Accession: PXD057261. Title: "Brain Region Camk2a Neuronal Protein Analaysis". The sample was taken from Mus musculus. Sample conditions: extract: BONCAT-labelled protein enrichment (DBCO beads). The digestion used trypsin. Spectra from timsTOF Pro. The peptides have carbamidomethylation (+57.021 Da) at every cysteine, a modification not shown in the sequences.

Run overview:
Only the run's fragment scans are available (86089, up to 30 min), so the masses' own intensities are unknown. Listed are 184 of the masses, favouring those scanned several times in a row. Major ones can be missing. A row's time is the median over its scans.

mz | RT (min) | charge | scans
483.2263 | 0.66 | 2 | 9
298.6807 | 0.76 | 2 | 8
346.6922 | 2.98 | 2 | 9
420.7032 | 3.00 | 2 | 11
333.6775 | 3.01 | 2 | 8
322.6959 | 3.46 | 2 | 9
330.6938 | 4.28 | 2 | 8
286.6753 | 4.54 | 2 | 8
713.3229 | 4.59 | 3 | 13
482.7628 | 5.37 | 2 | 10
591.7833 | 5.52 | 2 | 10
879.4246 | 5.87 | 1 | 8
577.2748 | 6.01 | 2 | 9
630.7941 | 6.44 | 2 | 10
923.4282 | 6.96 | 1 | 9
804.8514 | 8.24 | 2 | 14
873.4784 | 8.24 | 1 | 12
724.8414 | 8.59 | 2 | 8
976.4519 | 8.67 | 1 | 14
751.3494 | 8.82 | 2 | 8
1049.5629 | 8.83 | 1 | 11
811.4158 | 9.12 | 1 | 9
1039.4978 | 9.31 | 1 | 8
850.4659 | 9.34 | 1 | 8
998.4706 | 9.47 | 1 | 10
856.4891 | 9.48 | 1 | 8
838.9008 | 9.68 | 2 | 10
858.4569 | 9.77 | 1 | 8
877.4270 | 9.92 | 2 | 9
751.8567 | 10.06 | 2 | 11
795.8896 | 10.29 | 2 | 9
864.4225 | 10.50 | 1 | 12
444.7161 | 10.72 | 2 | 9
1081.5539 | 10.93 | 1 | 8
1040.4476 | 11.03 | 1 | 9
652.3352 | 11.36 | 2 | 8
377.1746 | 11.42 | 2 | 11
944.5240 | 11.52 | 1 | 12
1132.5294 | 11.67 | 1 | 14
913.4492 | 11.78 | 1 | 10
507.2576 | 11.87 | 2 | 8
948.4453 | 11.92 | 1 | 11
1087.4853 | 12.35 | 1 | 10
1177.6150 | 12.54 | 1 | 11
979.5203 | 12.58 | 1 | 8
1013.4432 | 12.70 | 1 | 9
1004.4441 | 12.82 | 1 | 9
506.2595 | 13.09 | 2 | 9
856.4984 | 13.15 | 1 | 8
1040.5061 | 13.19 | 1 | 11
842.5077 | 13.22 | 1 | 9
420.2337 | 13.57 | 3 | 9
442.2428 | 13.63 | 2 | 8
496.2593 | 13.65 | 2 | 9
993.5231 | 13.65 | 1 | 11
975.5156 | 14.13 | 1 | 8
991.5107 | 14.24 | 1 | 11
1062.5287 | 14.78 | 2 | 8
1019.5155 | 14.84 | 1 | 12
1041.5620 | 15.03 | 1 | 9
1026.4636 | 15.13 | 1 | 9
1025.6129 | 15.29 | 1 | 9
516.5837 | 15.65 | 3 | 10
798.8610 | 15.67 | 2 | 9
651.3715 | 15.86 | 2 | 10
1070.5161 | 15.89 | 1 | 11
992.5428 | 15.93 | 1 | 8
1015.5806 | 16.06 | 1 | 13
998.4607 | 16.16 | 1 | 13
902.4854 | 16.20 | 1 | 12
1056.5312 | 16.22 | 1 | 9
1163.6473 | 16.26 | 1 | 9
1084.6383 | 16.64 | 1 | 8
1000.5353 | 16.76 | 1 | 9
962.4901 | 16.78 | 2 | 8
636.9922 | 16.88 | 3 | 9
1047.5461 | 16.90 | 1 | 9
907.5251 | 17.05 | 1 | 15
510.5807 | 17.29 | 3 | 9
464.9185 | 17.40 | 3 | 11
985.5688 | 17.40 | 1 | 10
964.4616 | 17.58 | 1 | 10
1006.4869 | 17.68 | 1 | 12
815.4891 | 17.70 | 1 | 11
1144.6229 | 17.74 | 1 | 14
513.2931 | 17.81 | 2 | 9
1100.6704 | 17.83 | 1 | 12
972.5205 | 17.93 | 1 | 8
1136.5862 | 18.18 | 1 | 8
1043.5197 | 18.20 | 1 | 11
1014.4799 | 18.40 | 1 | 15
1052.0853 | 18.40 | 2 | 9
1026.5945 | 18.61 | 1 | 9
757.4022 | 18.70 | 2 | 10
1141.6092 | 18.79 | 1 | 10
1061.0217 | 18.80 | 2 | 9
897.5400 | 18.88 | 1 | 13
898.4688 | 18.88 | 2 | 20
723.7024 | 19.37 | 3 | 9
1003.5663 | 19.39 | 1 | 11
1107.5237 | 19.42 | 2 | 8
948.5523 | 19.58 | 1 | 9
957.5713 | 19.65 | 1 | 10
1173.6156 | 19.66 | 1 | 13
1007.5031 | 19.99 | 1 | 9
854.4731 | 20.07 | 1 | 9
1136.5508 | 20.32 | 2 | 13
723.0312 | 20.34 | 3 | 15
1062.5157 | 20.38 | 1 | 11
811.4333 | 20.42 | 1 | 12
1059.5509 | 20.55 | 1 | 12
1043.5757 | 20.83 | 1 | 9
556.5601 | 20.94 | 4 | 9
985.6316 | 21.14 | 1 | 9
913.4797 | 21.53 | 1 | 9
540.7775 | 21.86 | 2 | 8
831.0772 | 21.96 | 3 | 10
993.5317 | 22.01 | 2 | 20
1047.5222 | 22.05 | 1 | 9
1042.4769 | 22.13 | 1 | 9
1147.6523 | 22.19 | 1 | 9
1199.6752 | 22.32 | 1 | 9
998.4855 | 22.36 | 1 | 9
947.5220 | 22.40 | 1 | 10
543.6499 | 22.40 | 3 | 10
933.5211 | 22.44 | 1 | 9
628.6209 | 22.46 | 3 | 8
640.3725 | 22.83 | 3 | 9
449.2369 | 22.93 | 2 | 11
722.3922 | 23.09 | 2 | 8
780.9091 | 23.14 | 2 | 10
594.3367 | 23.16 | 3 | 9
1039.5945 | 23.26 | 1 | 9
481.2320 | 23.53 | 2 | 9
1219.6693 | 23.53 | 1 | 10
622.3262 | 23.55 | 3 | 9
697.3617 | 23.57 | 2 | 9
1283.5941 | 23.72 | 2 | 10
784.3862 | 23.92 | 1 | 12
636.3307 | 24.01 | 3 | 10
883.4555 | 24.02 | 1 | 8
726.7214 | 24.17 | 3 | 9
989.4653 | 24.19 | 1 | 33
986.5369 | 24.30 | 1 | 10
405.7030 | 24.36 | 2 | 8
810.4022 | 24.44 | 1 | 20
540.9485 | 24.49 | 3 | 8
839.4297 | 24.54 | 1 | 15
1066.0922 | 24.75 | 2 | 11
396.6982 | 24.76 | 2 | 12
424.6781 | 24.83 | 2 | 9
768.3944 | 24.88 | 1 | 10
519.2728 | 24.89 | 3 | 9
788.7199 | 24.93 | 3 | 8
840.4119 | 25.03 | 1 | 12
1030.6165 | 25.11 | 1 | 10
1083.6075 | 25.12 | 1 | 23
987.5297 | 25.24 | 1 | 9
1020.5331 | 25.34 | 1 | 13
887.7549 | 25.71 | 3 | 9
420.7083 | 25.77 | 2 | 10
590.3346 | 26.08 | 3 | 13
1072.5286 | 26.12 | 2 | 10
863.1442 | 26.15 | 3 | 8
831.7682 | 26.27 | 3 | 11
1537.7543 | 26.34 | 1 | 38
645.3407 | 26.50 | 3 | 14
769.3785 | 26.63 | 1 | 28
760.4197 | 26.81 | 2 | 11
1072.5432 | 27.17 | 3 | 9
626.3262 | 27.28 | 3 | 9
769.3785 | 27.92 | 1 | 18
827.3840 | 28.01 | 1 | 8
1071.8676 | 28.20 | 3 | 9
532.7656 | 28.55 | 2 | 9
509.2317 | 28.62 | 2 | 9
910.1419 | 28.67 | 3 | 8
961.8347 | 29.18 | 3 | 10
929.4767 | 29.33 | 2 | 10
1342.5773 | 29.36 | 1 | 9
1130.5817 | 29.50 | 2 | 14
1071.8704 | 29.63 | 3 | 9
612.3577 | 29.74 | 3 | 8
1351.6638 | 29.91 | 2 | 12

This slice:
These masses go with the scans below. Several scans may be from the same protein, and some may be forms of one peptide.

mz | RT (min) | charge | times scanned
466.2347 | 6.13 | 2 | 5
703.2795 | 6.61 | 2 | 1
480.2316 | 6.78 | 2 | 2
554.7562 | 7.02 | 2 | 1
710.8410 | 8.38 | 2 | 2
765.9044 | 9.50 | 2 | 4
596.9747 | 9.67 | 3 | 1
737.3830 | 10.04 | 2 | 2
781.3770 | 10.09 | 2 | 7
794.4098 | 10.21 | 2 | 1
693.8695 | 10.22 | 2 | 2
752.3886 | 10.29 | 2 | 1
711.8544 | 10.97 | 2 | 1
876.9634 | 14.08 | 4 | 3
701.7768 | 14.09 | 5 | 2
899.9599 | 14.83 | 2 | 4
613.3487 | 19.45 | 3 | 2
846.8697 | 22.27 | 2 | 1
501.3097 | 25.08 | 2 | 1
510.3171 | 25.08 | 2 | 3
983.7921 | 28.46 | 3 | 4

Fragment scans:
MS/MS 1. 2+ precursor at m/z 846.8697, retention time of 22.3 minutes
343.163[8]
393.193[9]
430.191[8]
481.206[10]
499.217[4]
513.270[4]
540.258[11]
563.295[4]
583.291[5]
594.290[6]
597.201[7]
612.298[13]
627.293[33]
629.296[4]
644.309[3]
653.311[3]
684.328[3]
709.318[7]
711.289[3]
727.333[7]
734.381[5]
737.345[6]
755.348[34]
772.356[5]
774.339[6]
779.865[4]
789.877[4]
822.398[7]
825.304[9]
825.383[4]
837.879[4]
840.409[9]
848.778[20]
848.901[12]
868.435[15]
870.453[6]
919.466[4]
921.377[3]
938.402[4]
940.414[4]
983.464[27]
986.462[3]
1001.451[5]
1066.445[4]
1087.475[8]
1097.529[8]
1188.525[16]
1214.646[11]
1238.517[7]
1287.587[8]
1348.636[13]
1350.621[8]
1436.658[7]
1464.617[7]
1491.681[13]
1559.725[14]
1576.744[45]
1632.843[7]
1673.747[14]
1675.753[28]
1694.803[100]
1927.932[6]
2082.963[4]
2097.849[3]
Possible identities:
1) DLNSS(ph)IDLQSFM(ox)AR	95%
Labelled peaks: b3 (343.163), y3 (393.193), b4 (430.191), b5-H3PO4 (499.217), y4 (540.258), y5-CH4SO (563.295), y10-H3PO4++ (583.291), b5 (597.201), b6-H3PO4 (612.298), y5 (627.293), b7-H3PO4 (727.333), y6-H2O (737.345), y6 (755.348), b7 (825.304), p-H2O++ (837.879), b8-H3PO4 (840.409), y7 (868.435), y8-CH4SO (919.466), b8-NH3 (921.377), b8 (938.402), y8 (983.464), b9 (1066.445), y12 (1464.617)

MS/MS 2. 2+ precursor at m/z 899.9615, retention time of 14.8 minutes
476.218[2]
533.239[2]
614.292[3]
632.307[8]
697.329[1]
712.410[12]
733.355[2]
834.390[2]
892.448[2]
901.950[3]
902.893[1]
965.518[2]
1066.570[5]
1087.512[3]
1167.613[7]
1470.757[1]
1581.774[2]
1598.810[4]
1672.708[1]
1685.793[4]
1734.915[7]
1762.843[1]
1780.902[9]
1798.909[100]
Possible identities:
1) LSQM(ox)GVTTD(-h2o)GVPAQQLR	80%
Labelled peaks: b4 (476.218), b5 (533.239), b6-H2O (614.292), b6 (632.307), y6 (712.410), b7 (733.355), y9 (965.518), y10 (1066.570), b11 (1087.512), y11 (1167.613), y15-NH3 (1581.774), y15 (1598.810), p (1798.909)

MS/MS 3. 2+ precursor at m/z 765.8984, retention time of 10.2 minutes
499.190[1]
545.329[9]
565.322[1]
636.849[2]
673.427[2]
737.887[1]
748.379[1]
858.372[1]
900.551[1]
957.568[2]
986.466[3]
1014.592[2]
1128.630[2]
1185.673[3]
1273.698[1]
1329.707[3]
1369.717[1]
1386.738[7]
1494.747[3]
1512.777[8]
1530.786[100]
Possible identities:
1) GSGGSGGGGGGGLKPSITK	99%
Labelled peaks: b8-H2O (499.190), y5 (545.329), y15++ (636.849), y6 (673.427), b13 (858.372), y9 (900.551), y10 (957.568), b14 (986.466), y11 (1014.592), y13 (1128.630), y14 (1185.673), y16 (1329.707), y17-NH3 (1369.717), y17 (1386.738), p (1530.786)

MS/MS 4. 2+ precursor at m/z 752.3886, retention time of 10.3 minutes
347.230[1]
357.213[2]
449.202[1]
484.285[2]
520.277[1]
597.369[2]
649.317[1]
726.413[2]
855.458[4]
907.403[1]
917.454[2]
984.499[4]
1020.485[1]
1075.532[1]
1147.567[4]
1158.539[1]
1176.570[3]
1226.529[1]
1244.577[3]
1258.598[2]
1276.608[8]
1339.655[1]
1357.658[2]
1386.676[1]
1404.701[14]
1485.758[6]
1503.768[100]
Possible identities:
1) VKEYEEEIHSLK	99%
Labelled peaks: y3 (347.230), b3 (357.213), y4 (484.285), b4 (520.277), y5 (597.369), b5 (649.317), y6 (726.413), y7 (855.458), b7 (907.403), y8 (984.499), b8 (1020.485), y9 (1147.567), b10 (1244.577), y10-H2O (1258.598), y10 (1276.608), b11-H2O (1339.655), b11 (1357.658), y11-H2O (1386.676), y11 (1404.701), p (1503.768)

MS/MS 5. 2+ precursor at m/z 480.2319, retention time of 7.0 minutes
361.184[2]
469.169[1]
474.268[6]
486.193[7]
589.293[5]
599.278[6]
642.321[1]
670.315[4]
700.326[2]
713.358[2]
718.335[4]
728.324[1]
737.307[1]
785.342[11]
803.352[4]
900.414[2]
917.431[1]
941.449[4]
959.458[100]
Possible identities:
1) (fo)-GREDIADR	80%
Labelled peaks: y3 (361.184), b4-NH3 (469.169), y4 (474.268), b4 (486.193), y5 (589.293), b5 (599.278), a6 (642.321), b6 (670.315), y6-H2O (700.326), y6 (718.335), b7 (785.342), p (959.458)

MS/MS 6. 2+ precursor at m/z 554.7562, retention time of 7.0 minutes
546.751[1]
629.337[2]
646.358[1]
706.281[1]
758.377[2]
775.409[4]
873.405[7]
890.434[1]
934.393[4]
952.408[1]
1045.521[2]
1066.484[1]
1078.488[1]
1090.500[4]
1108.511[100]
Possible identities:
1) SMDESRLDR	99%
Labelled peaks: y5-NH3 (629.337), y5 (646.358), b6 (706.281), y6-NH3 (758.377), y6 (775.409), y7-NH3 (873.405), y7 (890.434), b8 (934.393), p (1108.511)

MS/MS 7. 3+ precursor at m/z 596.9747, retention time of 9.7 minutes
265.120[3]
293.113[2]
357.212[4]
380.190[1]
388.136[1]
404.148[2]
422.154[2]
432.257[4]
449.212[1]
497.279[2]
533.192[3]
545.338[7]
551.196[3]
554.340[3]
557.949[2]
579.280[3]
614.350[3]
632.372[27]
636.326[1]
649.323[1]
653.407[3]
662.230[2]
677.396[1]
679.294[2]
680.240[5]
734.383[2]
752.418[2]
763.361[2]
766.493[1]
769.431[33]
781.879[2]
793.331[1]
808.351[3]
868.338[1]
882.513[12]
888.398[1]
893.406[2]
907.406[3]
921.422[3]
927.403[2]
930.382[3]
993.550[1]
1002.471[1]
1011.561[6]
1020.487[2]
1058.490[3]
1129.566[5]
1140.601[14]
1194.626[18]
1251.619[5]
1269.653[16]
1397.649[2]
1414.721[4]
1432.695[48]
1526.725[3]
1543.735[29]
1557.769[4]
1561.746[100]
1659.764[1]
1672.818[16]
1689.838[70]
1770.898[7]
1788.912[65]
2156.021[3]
Relative to scan 4, this peptide measures about 285.14 Da heavier. Shared peaks include that scan's b3, b5, b7 and b8. Shifted by that mass: that scan's y3 to 632.372 (y5 here), y4 to 769.431 (y6 here), y5 to 882.513 (y7 here), y6 to 1011.561 (y8 here), y7 to 1140.601 (y9 here).
Possible identities:
1) VKEYEEEIHSLKER	99%
Labelled peaks: int EY-CO (265.120), int EY (293.113), b3 (357.212), int EIH (380.190), int EEE (388.136), int EYE-H2O (404.148), int EYE (422.154), y3 (432.257), y8-H2O++ (497.279), y4 (545.338), int EYEE (551.196), b9++ (579.280), y5 (632.372), b5 (649.323), b12-H2O++ (734.383), y6 (769.431), y7 (882.513), b7 (907.406), y8-H2O (993.550), b8-H2O (1002.471), y8 (1011.561), b8 (1020.487), y9 (1140.601), y10-H2O (1251.619), y10 (1269.653), y11 (1432.695), y12-H2O (1543.735), y12 (1561.746), y13-NH3 (1672.818), y13 (1689.838), p (1788.912)

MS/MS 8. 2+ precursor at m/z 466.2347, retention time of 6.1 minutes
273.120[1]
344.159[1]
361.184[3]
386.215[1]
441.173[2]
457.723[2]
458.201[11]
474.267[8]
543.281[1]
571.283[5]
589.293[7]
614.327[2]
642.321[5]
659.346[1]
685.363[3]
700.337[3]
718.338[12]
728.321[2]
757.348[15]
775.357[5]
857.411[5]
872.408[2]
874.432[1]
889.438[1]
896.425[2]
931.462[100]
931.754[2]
Possible identities:
1) GREDIADR	99%
Labelled peaks: y2-NH3 (273.120), y3-NH3 (344.159), y3 (361.184), b4-NH3 (441.173), p-NH3++ (457.723), b4 (458.201), y4 (474.267), b5 (571.283), y5 (589.293), a6 (614.327), b6 (642.321), y6 (718.338), b7 (757.348), y7-NH3 (857.411), y7 (874.432), p (931.462)

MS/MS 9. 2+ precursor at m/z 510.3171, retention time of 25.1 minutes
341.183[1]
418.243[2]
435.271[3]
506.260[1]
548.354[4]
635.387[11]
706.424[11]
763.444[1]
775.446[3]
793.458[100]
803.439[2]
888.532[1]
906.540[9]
Possible identities:
1) LISASLFLR	99%
Labelled peaks: y3-NH3 (418.243), y3 (435.271), y4 (548.354), y5 (635.387), y6 (706.424), y7-H2O (775.446), y7 (793.458), y8-H2O (888.532), y8 (906.540)

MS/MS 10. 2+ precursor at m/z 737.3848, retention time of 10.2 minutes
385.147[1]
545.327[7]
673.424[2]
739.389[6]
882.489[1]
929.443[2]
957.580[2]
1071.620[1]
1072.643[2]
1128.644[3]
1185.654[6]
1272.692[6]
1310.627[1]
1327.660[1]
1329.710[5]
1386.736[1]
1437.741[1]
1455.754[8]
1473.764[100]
Compared with scan 3, the neutral mass is about 57.03 Da lighter. The peaks in common include scan 3's y5, y6, y10, y13, y14, y16 and y17. Shifted by that mass: scan 3's b14 to 929.443 (b13 here).
Possible identities:
1) SGGSGGGGGGGLKPSITK	99%
Labelled peaks: b6-H2O (385.147), y5 (545.327), y6 (673.424), b13 (929.443), y10 (957.580), y12 (1071.620), y13 (1128.644), y14 (1185.654), y15 (1272.692), b17-NH3 (1310.627), b17 (1327.660), y16 (1329.710), y17 (1386.736), p (1473.764)

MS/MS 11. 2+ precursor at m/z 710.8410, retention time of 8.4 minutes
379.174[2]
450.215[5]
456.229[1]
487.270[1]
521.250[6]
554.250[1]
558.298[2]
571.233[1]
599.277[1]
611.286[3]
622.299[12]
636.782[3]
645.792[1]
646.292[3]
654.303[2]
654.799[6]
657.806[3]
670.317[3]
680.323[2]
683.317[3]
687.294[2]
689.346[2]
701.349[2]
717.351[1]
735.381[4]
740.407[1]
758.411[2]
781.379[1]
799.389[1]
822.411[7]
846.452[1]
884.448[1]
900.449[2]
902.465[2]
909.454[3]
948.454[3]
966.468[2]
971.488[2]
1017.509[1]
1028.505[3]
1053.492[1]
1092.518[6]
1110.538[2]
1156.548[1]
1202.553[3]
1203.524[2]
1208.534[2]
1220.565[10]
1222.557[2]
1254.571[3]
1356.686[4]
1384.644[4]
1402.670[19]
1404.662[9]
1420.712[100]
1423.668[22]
Possible identities: no peptide assigned

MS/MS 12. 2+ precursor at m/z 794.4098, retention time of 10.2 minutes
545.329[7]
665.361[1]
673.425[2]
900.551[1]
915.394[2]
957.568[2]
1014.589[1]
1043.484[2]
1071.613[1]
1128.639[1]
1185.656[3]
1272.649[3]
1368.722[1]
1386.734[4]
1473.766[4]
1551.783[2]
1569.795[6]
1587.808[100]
Relative to scan 3, this peptide measures about 57.02 Da heavier. The peaks in common include that scan's y5, y6, y9, y10, y11, y13, y14 and y17. Shifted by that mass, divided by the ion's charge: scan 3's b13 to 915.394 (b14 here), b14 to 1043.484 (b15 here), y15++ to 665.361 (y16++ here).
Possible identities:
1) GGSGGSGGGGGGGLKPSITK	99%
Labelled peaks: y5 (545.329), y16++ (665.361), y6 (673.425), y9 (900.551), b14 (915.394), y10 (957.568), y11 (1014.589), b15 (1043.484), y12 (1071.613), y13 (1128.639), y14 (1185.656), y17-H2O (1368.722), y17 (1386.734), y18 (1473.766), p (1587.808)

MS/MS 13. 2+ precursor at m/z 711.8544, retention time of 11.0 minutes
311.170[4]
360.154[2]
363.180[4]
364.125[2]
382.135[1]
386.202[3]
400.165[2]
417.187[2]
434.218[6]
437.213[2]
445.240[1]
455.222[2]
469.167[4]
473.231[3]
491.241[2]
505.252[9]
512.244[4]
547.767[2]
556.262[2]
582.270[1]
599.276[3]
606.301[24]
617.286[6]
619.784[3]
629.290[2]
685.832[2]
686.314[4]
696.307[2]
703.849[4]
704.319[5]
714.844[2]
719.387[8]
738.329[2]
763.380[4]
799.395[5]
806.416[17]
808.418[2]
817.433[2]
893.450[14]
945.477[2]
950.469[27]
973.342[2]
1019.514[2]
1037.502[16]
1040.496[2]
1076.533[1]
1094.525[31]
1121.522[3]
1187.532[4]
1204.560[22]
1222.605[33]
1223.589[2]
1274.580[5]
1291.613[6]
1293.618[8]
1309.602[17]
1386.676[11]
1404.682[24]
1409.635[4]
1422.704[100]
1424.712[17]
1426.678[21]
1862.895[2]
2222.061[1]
Possible identities:
1) LSQGSGSSITAAGMR	99%
Labelled peaks: b3-H2O (311.170), y3 (363.180), b4 (386.202), y4-NH3 (417.187), y4 (434.218), a5 (445.240), b5-H2O (455.222), b5 (473.231), y5 (505.252), b6-H2O (512.244), y12++ (547.767), b7-H2O (599.276), y6 (606.301), b7 (617.286), b8-H2O (686.314), b8 (704.319), y7 (719.387), b9-H2O (799.395), y8 (806.416), y9 (893.450), y10 (950.469), y11 (1037.502), y12 (1094.525), y13-H2O (1204.560), y14-H2O (1291.613), y14 (1309.602), p (1422.704)

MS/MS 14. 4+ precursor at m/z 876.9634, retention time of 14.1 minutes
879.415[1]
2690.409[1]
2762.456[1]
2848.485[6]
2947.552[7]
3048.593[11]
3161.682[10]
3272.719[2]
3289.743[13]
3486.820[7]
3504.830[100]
Possible identities:
1) SQQLTVSAAQKPRPSSGNLLQSPEPSYGPARPR	60%
Labelled peaks: y25 (2690.409), y27 (2848.485), y28 (2947.552), y29 (3048.593), y30 (3161.682), y31-NH3 (3272.719), y31 (3289.743), p (3504.830)

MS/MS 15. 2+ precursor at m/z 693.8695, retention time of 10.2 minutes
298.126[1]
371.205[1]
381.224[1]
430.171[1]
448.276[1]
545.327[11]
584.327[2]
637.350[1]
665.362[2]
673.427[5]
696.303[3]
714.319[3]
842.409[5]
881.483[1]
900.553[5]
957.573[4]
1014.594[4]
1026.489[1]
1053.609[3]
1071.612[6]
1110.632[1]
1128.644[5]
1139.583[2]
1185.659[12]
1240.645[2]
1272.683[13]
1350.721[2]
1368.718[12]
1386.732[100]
Against scan 10, this peptide measures about 87.03 Da lighter. The peaks in common include that scan's y5, y6, y10, y12, y13, y14 and y15. Moved by the same mass: scan 10's b13 to 842.409 (b12 here), b17 to 1240.645 (b16 here).
Possible identities:
1) GGSGGGGGGGLKPSITK	99%
Labelled peaks: b7 (430.171), y4 (448.276), y5 (545.327), y14-H2O++ (584.327), y16++ (665.362), y6 (673.427), b11-H2O (696.303), b11 (714.319), b12 (842.409), y9 (900.553), y10 (957.573), y11 (1014.594), b14 (1026.489), y12-H2O (1053.609), y12 (1071.612), y13-H2O (1110.632), y13 (1128.644), b15 (1139.583), y14 (1185.659), b16 (1240.645), y15 (1272.683), p (1386.732)

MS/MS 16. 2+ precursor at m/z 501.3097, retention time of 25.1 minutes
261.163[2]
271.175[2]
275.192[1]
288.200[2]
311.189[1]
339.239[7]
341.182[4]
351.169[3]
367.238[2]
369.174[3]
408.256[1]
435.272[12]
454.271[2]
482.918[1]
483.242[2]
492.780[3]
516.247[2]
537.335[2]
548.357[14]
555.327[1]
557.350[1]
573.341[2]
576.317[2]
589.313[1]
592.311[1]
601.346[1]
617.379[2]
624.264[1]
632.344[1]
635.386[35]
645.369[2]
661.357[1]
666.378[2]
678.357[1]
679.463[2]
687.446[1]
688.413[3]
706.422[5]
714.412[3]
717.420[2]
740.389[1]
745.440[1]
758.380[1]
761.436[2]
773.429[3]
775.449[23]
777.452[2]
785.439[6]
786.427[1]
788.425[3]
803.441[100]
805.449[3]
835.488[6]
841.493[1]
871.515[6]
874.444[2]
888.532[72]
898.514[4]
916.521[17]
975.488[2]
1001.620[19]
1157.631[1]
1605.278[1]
Against scan 9, the neutral mass is about 18.01 Da lighter. Recurring here: that scan's y3, y4, y5 and y6. Moved by the same mass: scan 9's y7 to 775.449, y8 to 888.532.
Possible identities:
1) LIS(-h2o)ASLFLR	90%
Labelled peaks: y2-NH3 (271.175), y2 (288.200), a4 (339.239), int IS(-h2o)AS (341.182), b4 (367.238), y3 (435.272), b5 (454.271), y4 (548.357), y5-H2O (617.379), y5 (635.386), y6-H2O (688.413), y6 (706.422), b7 (714.412), y7 (775.449), y8-NH3 (871.515), y8 (888.532), p (1001.620)

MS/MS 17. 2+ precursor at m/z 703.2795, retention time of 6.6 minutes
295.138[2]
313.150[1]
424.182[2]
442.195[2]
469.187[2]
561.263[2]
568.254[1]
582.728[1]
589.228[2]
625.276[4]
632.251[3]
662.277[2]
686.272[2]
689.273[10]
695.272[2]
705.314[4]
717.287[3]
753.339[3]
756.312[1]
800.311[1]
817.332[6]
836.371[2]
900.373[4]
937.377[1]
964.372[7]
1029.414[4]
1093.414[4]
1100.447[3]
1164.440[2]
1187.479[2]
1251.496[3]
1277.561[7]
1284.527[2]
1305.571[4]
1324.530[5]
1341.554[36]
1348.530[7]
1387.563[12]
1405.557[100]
Possible identities:
1) GPSAEM(ox)QGYMM(diox)R	50%
2) GPSAEM(ox)QGYM(diox)MR	40%
Labelled peaks (best match): b4-H2O (295.138), b4 (313.150), b5-H2O (424.182), b5 (442.195), y3 (469.187), y9++ (582.728), b6 (589.228), y4 (632.251), y5 (689.273), b7 (717.287), y6-NH3 (800.311), y6 (817.332), y7-CH4SO (900.373), b9 (937.377), y7 (964.372), y8-CH4SO (1029.414), y8 (1093.414), y9-CH4SO (1100.447), y9 (1164.440), y10-CH4SO (1187.479), y10 (1251.496), y11-CH4SO (1284.527), y11 (1348.530), p (1405.557)

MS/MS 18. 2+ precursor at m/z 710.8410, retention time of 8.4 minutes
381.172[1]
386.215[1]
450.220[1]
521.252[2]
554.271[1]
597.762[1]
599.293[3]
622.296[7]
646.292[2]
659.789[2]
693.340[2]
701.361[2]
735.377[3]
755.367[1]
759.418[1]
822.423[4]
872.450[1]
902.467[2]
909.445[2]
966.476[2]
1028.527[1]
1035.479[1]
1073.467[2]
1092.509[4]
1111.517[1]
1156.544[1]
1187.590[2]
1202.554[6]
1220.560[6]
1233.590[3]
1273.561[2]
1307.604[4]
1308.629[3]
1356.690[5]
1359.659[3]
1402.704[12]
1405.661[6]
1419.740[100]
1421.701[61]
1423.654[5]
Against scan 13, the neutral mass is about 2.03 Da lighter. Shifted by that mass: that scan's y11 to 1035.479, y12 to 1092.509, y14 to 1307.604.
Possible identities:
1) LSQGS(-h2o)GSSITAAGM(ox)R	90%
Labelled peaks: y4-CH4SO (386.215), y4 (450.220), y5 (521.252), y6 (622.296), y7 (735.377), y8 (822.423), y10-CH4SO (902.467), y9 (909.445), y10 (966.476), y11 (1035.479), y12 (1092.509), y13-H2O (1202.554), y13 (1220.560), y14 (1307.604)

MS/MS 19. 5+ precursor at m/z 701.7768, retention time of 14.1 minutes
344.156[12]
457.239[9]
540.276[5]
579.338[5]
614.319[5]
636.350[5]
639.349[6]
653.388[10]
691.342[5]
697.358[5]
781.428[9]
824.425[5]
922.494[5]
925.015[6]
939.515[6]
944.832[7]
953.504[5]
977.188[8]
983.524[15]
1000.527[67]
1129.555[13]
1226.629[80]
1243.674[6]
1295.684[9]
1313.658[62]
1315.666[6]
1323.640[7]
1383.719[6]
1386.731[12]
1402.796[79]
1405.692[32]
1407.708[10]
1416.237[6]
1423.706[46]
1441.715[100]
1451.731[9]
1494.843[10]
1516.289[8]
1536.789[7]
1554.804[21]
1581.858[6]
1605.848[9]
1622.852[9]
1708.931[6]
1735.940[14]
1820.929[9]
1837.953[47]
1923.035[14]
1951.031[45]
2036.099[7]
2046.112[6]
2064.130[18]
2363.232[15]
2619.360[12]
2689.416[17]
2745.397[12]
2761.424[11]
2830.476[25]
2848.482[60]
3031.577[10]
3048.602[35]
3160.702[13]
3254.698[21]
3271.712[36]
Possible identities:
1) SQQLTVSAAQKPRPSSGNLLQSPEPSYGPARPR	90%
Labelled peaks: b3 (344.156), b4 (457.239), b5-H2O (540.276), y5-NH3 (579.338), y6-NH3 (636.350), b6-H2O (639.349), y6 (653.388), b15-H2O++ (781.428), y9 (1000.527), y11 (1226.629), y12 (1313.658), y27-NH3++ (1416.237), y13-H2O (1423.706), y13 (1441.715), y29-NH3++ (1516.289), y14-H2O (1536.789), y14 (1554.804), b18-NH3 (1820.929), b18 (1837.953), a19 (1923.035), b19 (1951.031), b20-H2O (2046.112), b20 (2064.130), y22 (2363.232), y24 (2619.360), b26 (2689.416), y26 (2761.424), y27-H2O (2830.476), y27 (2848.482), y29-NH3 (3031.577), y29 (3048.602), y31-H2O (3271.712)

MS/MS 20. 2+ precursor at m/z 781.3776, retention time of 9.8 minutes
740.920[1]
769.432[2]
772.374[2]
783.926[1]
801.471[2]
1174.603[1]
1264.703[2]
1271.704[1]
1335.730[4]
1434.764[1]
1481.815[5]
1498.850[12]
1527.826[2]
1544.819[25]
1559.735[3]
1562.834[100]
Possible identities:
1) EYEEEIHSLKER	60%
Labelled peaks: y6 (769.432), p-H2O++ (772.374)

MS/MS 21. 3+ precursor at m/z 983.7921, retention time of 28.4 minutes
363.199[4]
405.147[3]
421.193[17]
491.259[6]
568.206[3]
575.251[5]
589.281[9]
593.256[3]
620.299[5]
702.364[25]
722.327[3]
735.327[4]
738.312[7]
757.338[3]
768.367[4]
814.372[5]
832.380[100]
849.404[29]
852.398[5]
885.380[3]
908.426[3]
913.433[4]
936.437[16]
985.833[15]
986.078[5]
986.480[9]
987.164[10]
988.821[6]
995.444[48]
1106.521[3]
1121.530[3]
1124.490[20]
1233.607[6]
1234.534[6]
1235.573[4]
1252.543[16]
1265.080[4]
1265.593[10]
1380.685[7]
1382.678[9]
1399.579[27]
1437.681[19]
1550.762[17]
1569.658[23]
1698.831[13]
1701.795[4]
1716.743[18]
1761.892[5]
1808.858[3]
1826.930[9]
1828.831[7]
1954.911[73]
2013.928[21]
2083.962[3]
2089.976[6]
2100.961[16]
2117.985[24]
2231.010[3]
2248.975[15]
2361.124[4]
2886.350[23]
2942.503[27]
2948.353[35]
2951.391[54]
Possible identities:
1) FLCPAIM(ox)SPSLFGLM(ox)QEYPDEQTSR	99%
Labelled peaks: y3 (363.199), int M(ox)QE (405.147), b3 (421.193), y4 (491.259), int M(ox)QEY (568.206), b5 (589.281), y5 (620.299), b6 (702.364), y6 (735.327), y7-H2O (814.372), y7 (832.380), b7 (849.404), b8 (936.437), y8 (995.444), y9 (1124.490), b11 (1233.607), y10-H2O (1234.534), y10 (1252.543), y22++ (1265.080), b12 (1380.685), y11 (1399.579), b13 (1437.681), b14 (1550.762), y14 (1716.743), b16-NH3 (1808.858), b17 (1954.911), y17 (2013.928), y18-NH3 (2083.962), a18 (2089.976), y18 (2100.961), b18 (2117.985)

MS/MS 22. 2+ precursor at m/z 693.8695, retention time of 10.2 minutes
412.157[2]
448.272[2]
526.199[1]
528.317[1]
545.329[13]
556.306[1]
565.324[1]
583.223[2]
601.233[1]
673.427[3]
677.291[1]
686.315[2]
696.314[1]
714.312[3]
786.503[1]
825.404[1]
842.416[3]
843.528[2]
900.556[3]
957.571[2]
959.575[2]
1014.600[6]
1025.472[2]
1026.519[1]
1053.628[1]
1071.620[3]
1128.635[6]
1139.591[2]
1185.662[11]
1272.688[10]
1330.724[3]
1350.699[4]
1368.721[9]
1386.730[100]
The same precursor as scan 15 and at about the same time. Recurring here: scan 15's y6, y9, y10, y11, y12, y13, y14 and y15.
Possible identities:
1) GGSGGGGGGGLKPSITK	99%
Labelled peaks: b7-H2O (412.157), y4 (448.272), b9-H2O (526.199), y5 (545.329), y13-NH3++ (556.306), b10-H2O (583.223), b10 (601.233), y6 (673.427), b11-H2O (696.314), b11 (714.312), y7 (786.503), b12 (842.416), y8 (843.528), y9 (900.556), y10 (957.571), y11 (1014.600), y12 (1071.620), y13 (1128.635), b15 (1139.591), y14 (1185.662), y15 (1272.688), p (1386.730)

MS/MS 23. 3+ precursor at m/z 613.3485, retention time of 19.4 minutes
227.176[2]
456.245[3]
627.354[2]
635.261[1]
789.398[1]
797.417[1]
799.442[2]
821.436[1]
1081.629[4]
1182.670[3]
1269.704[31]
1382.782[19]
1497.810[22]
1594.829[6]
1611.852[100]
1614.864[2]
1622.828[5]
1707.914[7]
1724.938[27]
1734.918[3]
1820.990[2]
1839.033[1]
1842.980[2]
Possible identities:
1) LLNDISTALRNPNIQR	99%
Labelled peaks: b2 (227.176), b4 (456.245), y5 (627.354), y14-H2O++ (797.417), y9 (1081.629), y10 (1182.670), y11 (1269.704), y12 (1382.782), y13 (1497.810), y14-NH3 (1594.829), y14 (1611.852), y15-NH3 (1707.914), y15 (1724.938)

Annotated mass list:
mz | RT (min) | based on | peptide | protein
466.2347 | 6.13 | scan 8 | GREDIADR | Syngap1
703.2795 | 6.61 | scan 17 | GPSAEM(ox)QGYMM(diox)R (site uncertain) | Syngap1
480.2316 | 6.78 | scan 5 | (fo)-GREDIADR (uncertain) | Syngap1, if the peptide is right
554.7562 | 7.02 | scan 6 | SMDESRLDR | Syngap1
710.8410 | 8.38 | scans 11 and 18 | LSQGS(-h2o)GSSITAAGM(ox)R | Syngap1
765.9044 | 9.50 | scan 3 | GSGGSGGGGGGGLKPSITK | Syngap1
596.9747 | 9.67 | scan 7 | VKEYEEEIHSLKER | Syngap1
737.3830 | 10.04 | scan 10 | SGGSGGGGGGGLKPSITK | Syngap1
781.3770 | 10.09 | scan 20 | EYEEEIHSLKER (uncertain) | Syngap1, if the peptide is right
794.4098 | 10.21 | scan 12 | GGSGGSGGGGGGGLKPSITK | Syngap1
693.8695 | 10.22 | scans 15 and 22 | GGSGGGGGGGLKPSITK | Syngap1
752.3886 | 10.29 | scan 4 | VKEYEEEIHSLK | Syngap1
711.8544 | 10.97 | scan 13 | LSQGSGSSITAAGMR | Syngap1
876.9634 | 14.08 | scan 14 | SQQLTVSAAQKPRPSSGNLLQSPEPSYGPARPR (uncertain) | Syngap1, if the peptide is right
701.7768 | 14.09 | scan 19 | SQQLTVSAAQKPRPSSGNLLQSPEPSYGPARPR | Syngap1
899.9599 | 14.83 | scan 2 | LSQM(ox)GVTTD(-h2o)GVPAQQLR (uncertain) | Syngap1, if the peptide is right
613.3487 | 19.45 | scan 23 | LLNDISTALRNPNIQR | Syngap1
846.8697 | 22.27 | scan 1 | DLNSS(ph)IDLQSFM(ox)AR | Syngap1
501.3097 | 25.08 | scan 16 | LIS(-h2o)ASLFLR | Syngap1 (or a close relative)
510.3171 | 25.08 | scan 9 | LISASLFLR | Syngap1 (or a close relative)
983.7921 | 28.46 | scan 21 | FLCPAIM(ox)SPSLFGLM(ox)QEYPDEQTSR | Syngap1

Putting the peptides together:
- Scans 1, 3, 4, 6, 7, 8, 9, 10, 12, 13, 15, 16, 17, 18, 19, 21, 22 and 23: 15 peptides of Ras/Rap GTPase-activating protein SynGAP (Syngap1, F6SEU4). These scans cover residues 580-621, 717-732, 750-775, 891-905, 1070-1102, 1113-1132 and 1183-1205 of its 1340 residues. 1 of the peptides could also come from a close relative. Scans 2, 5, 14 and 20 may belong here too.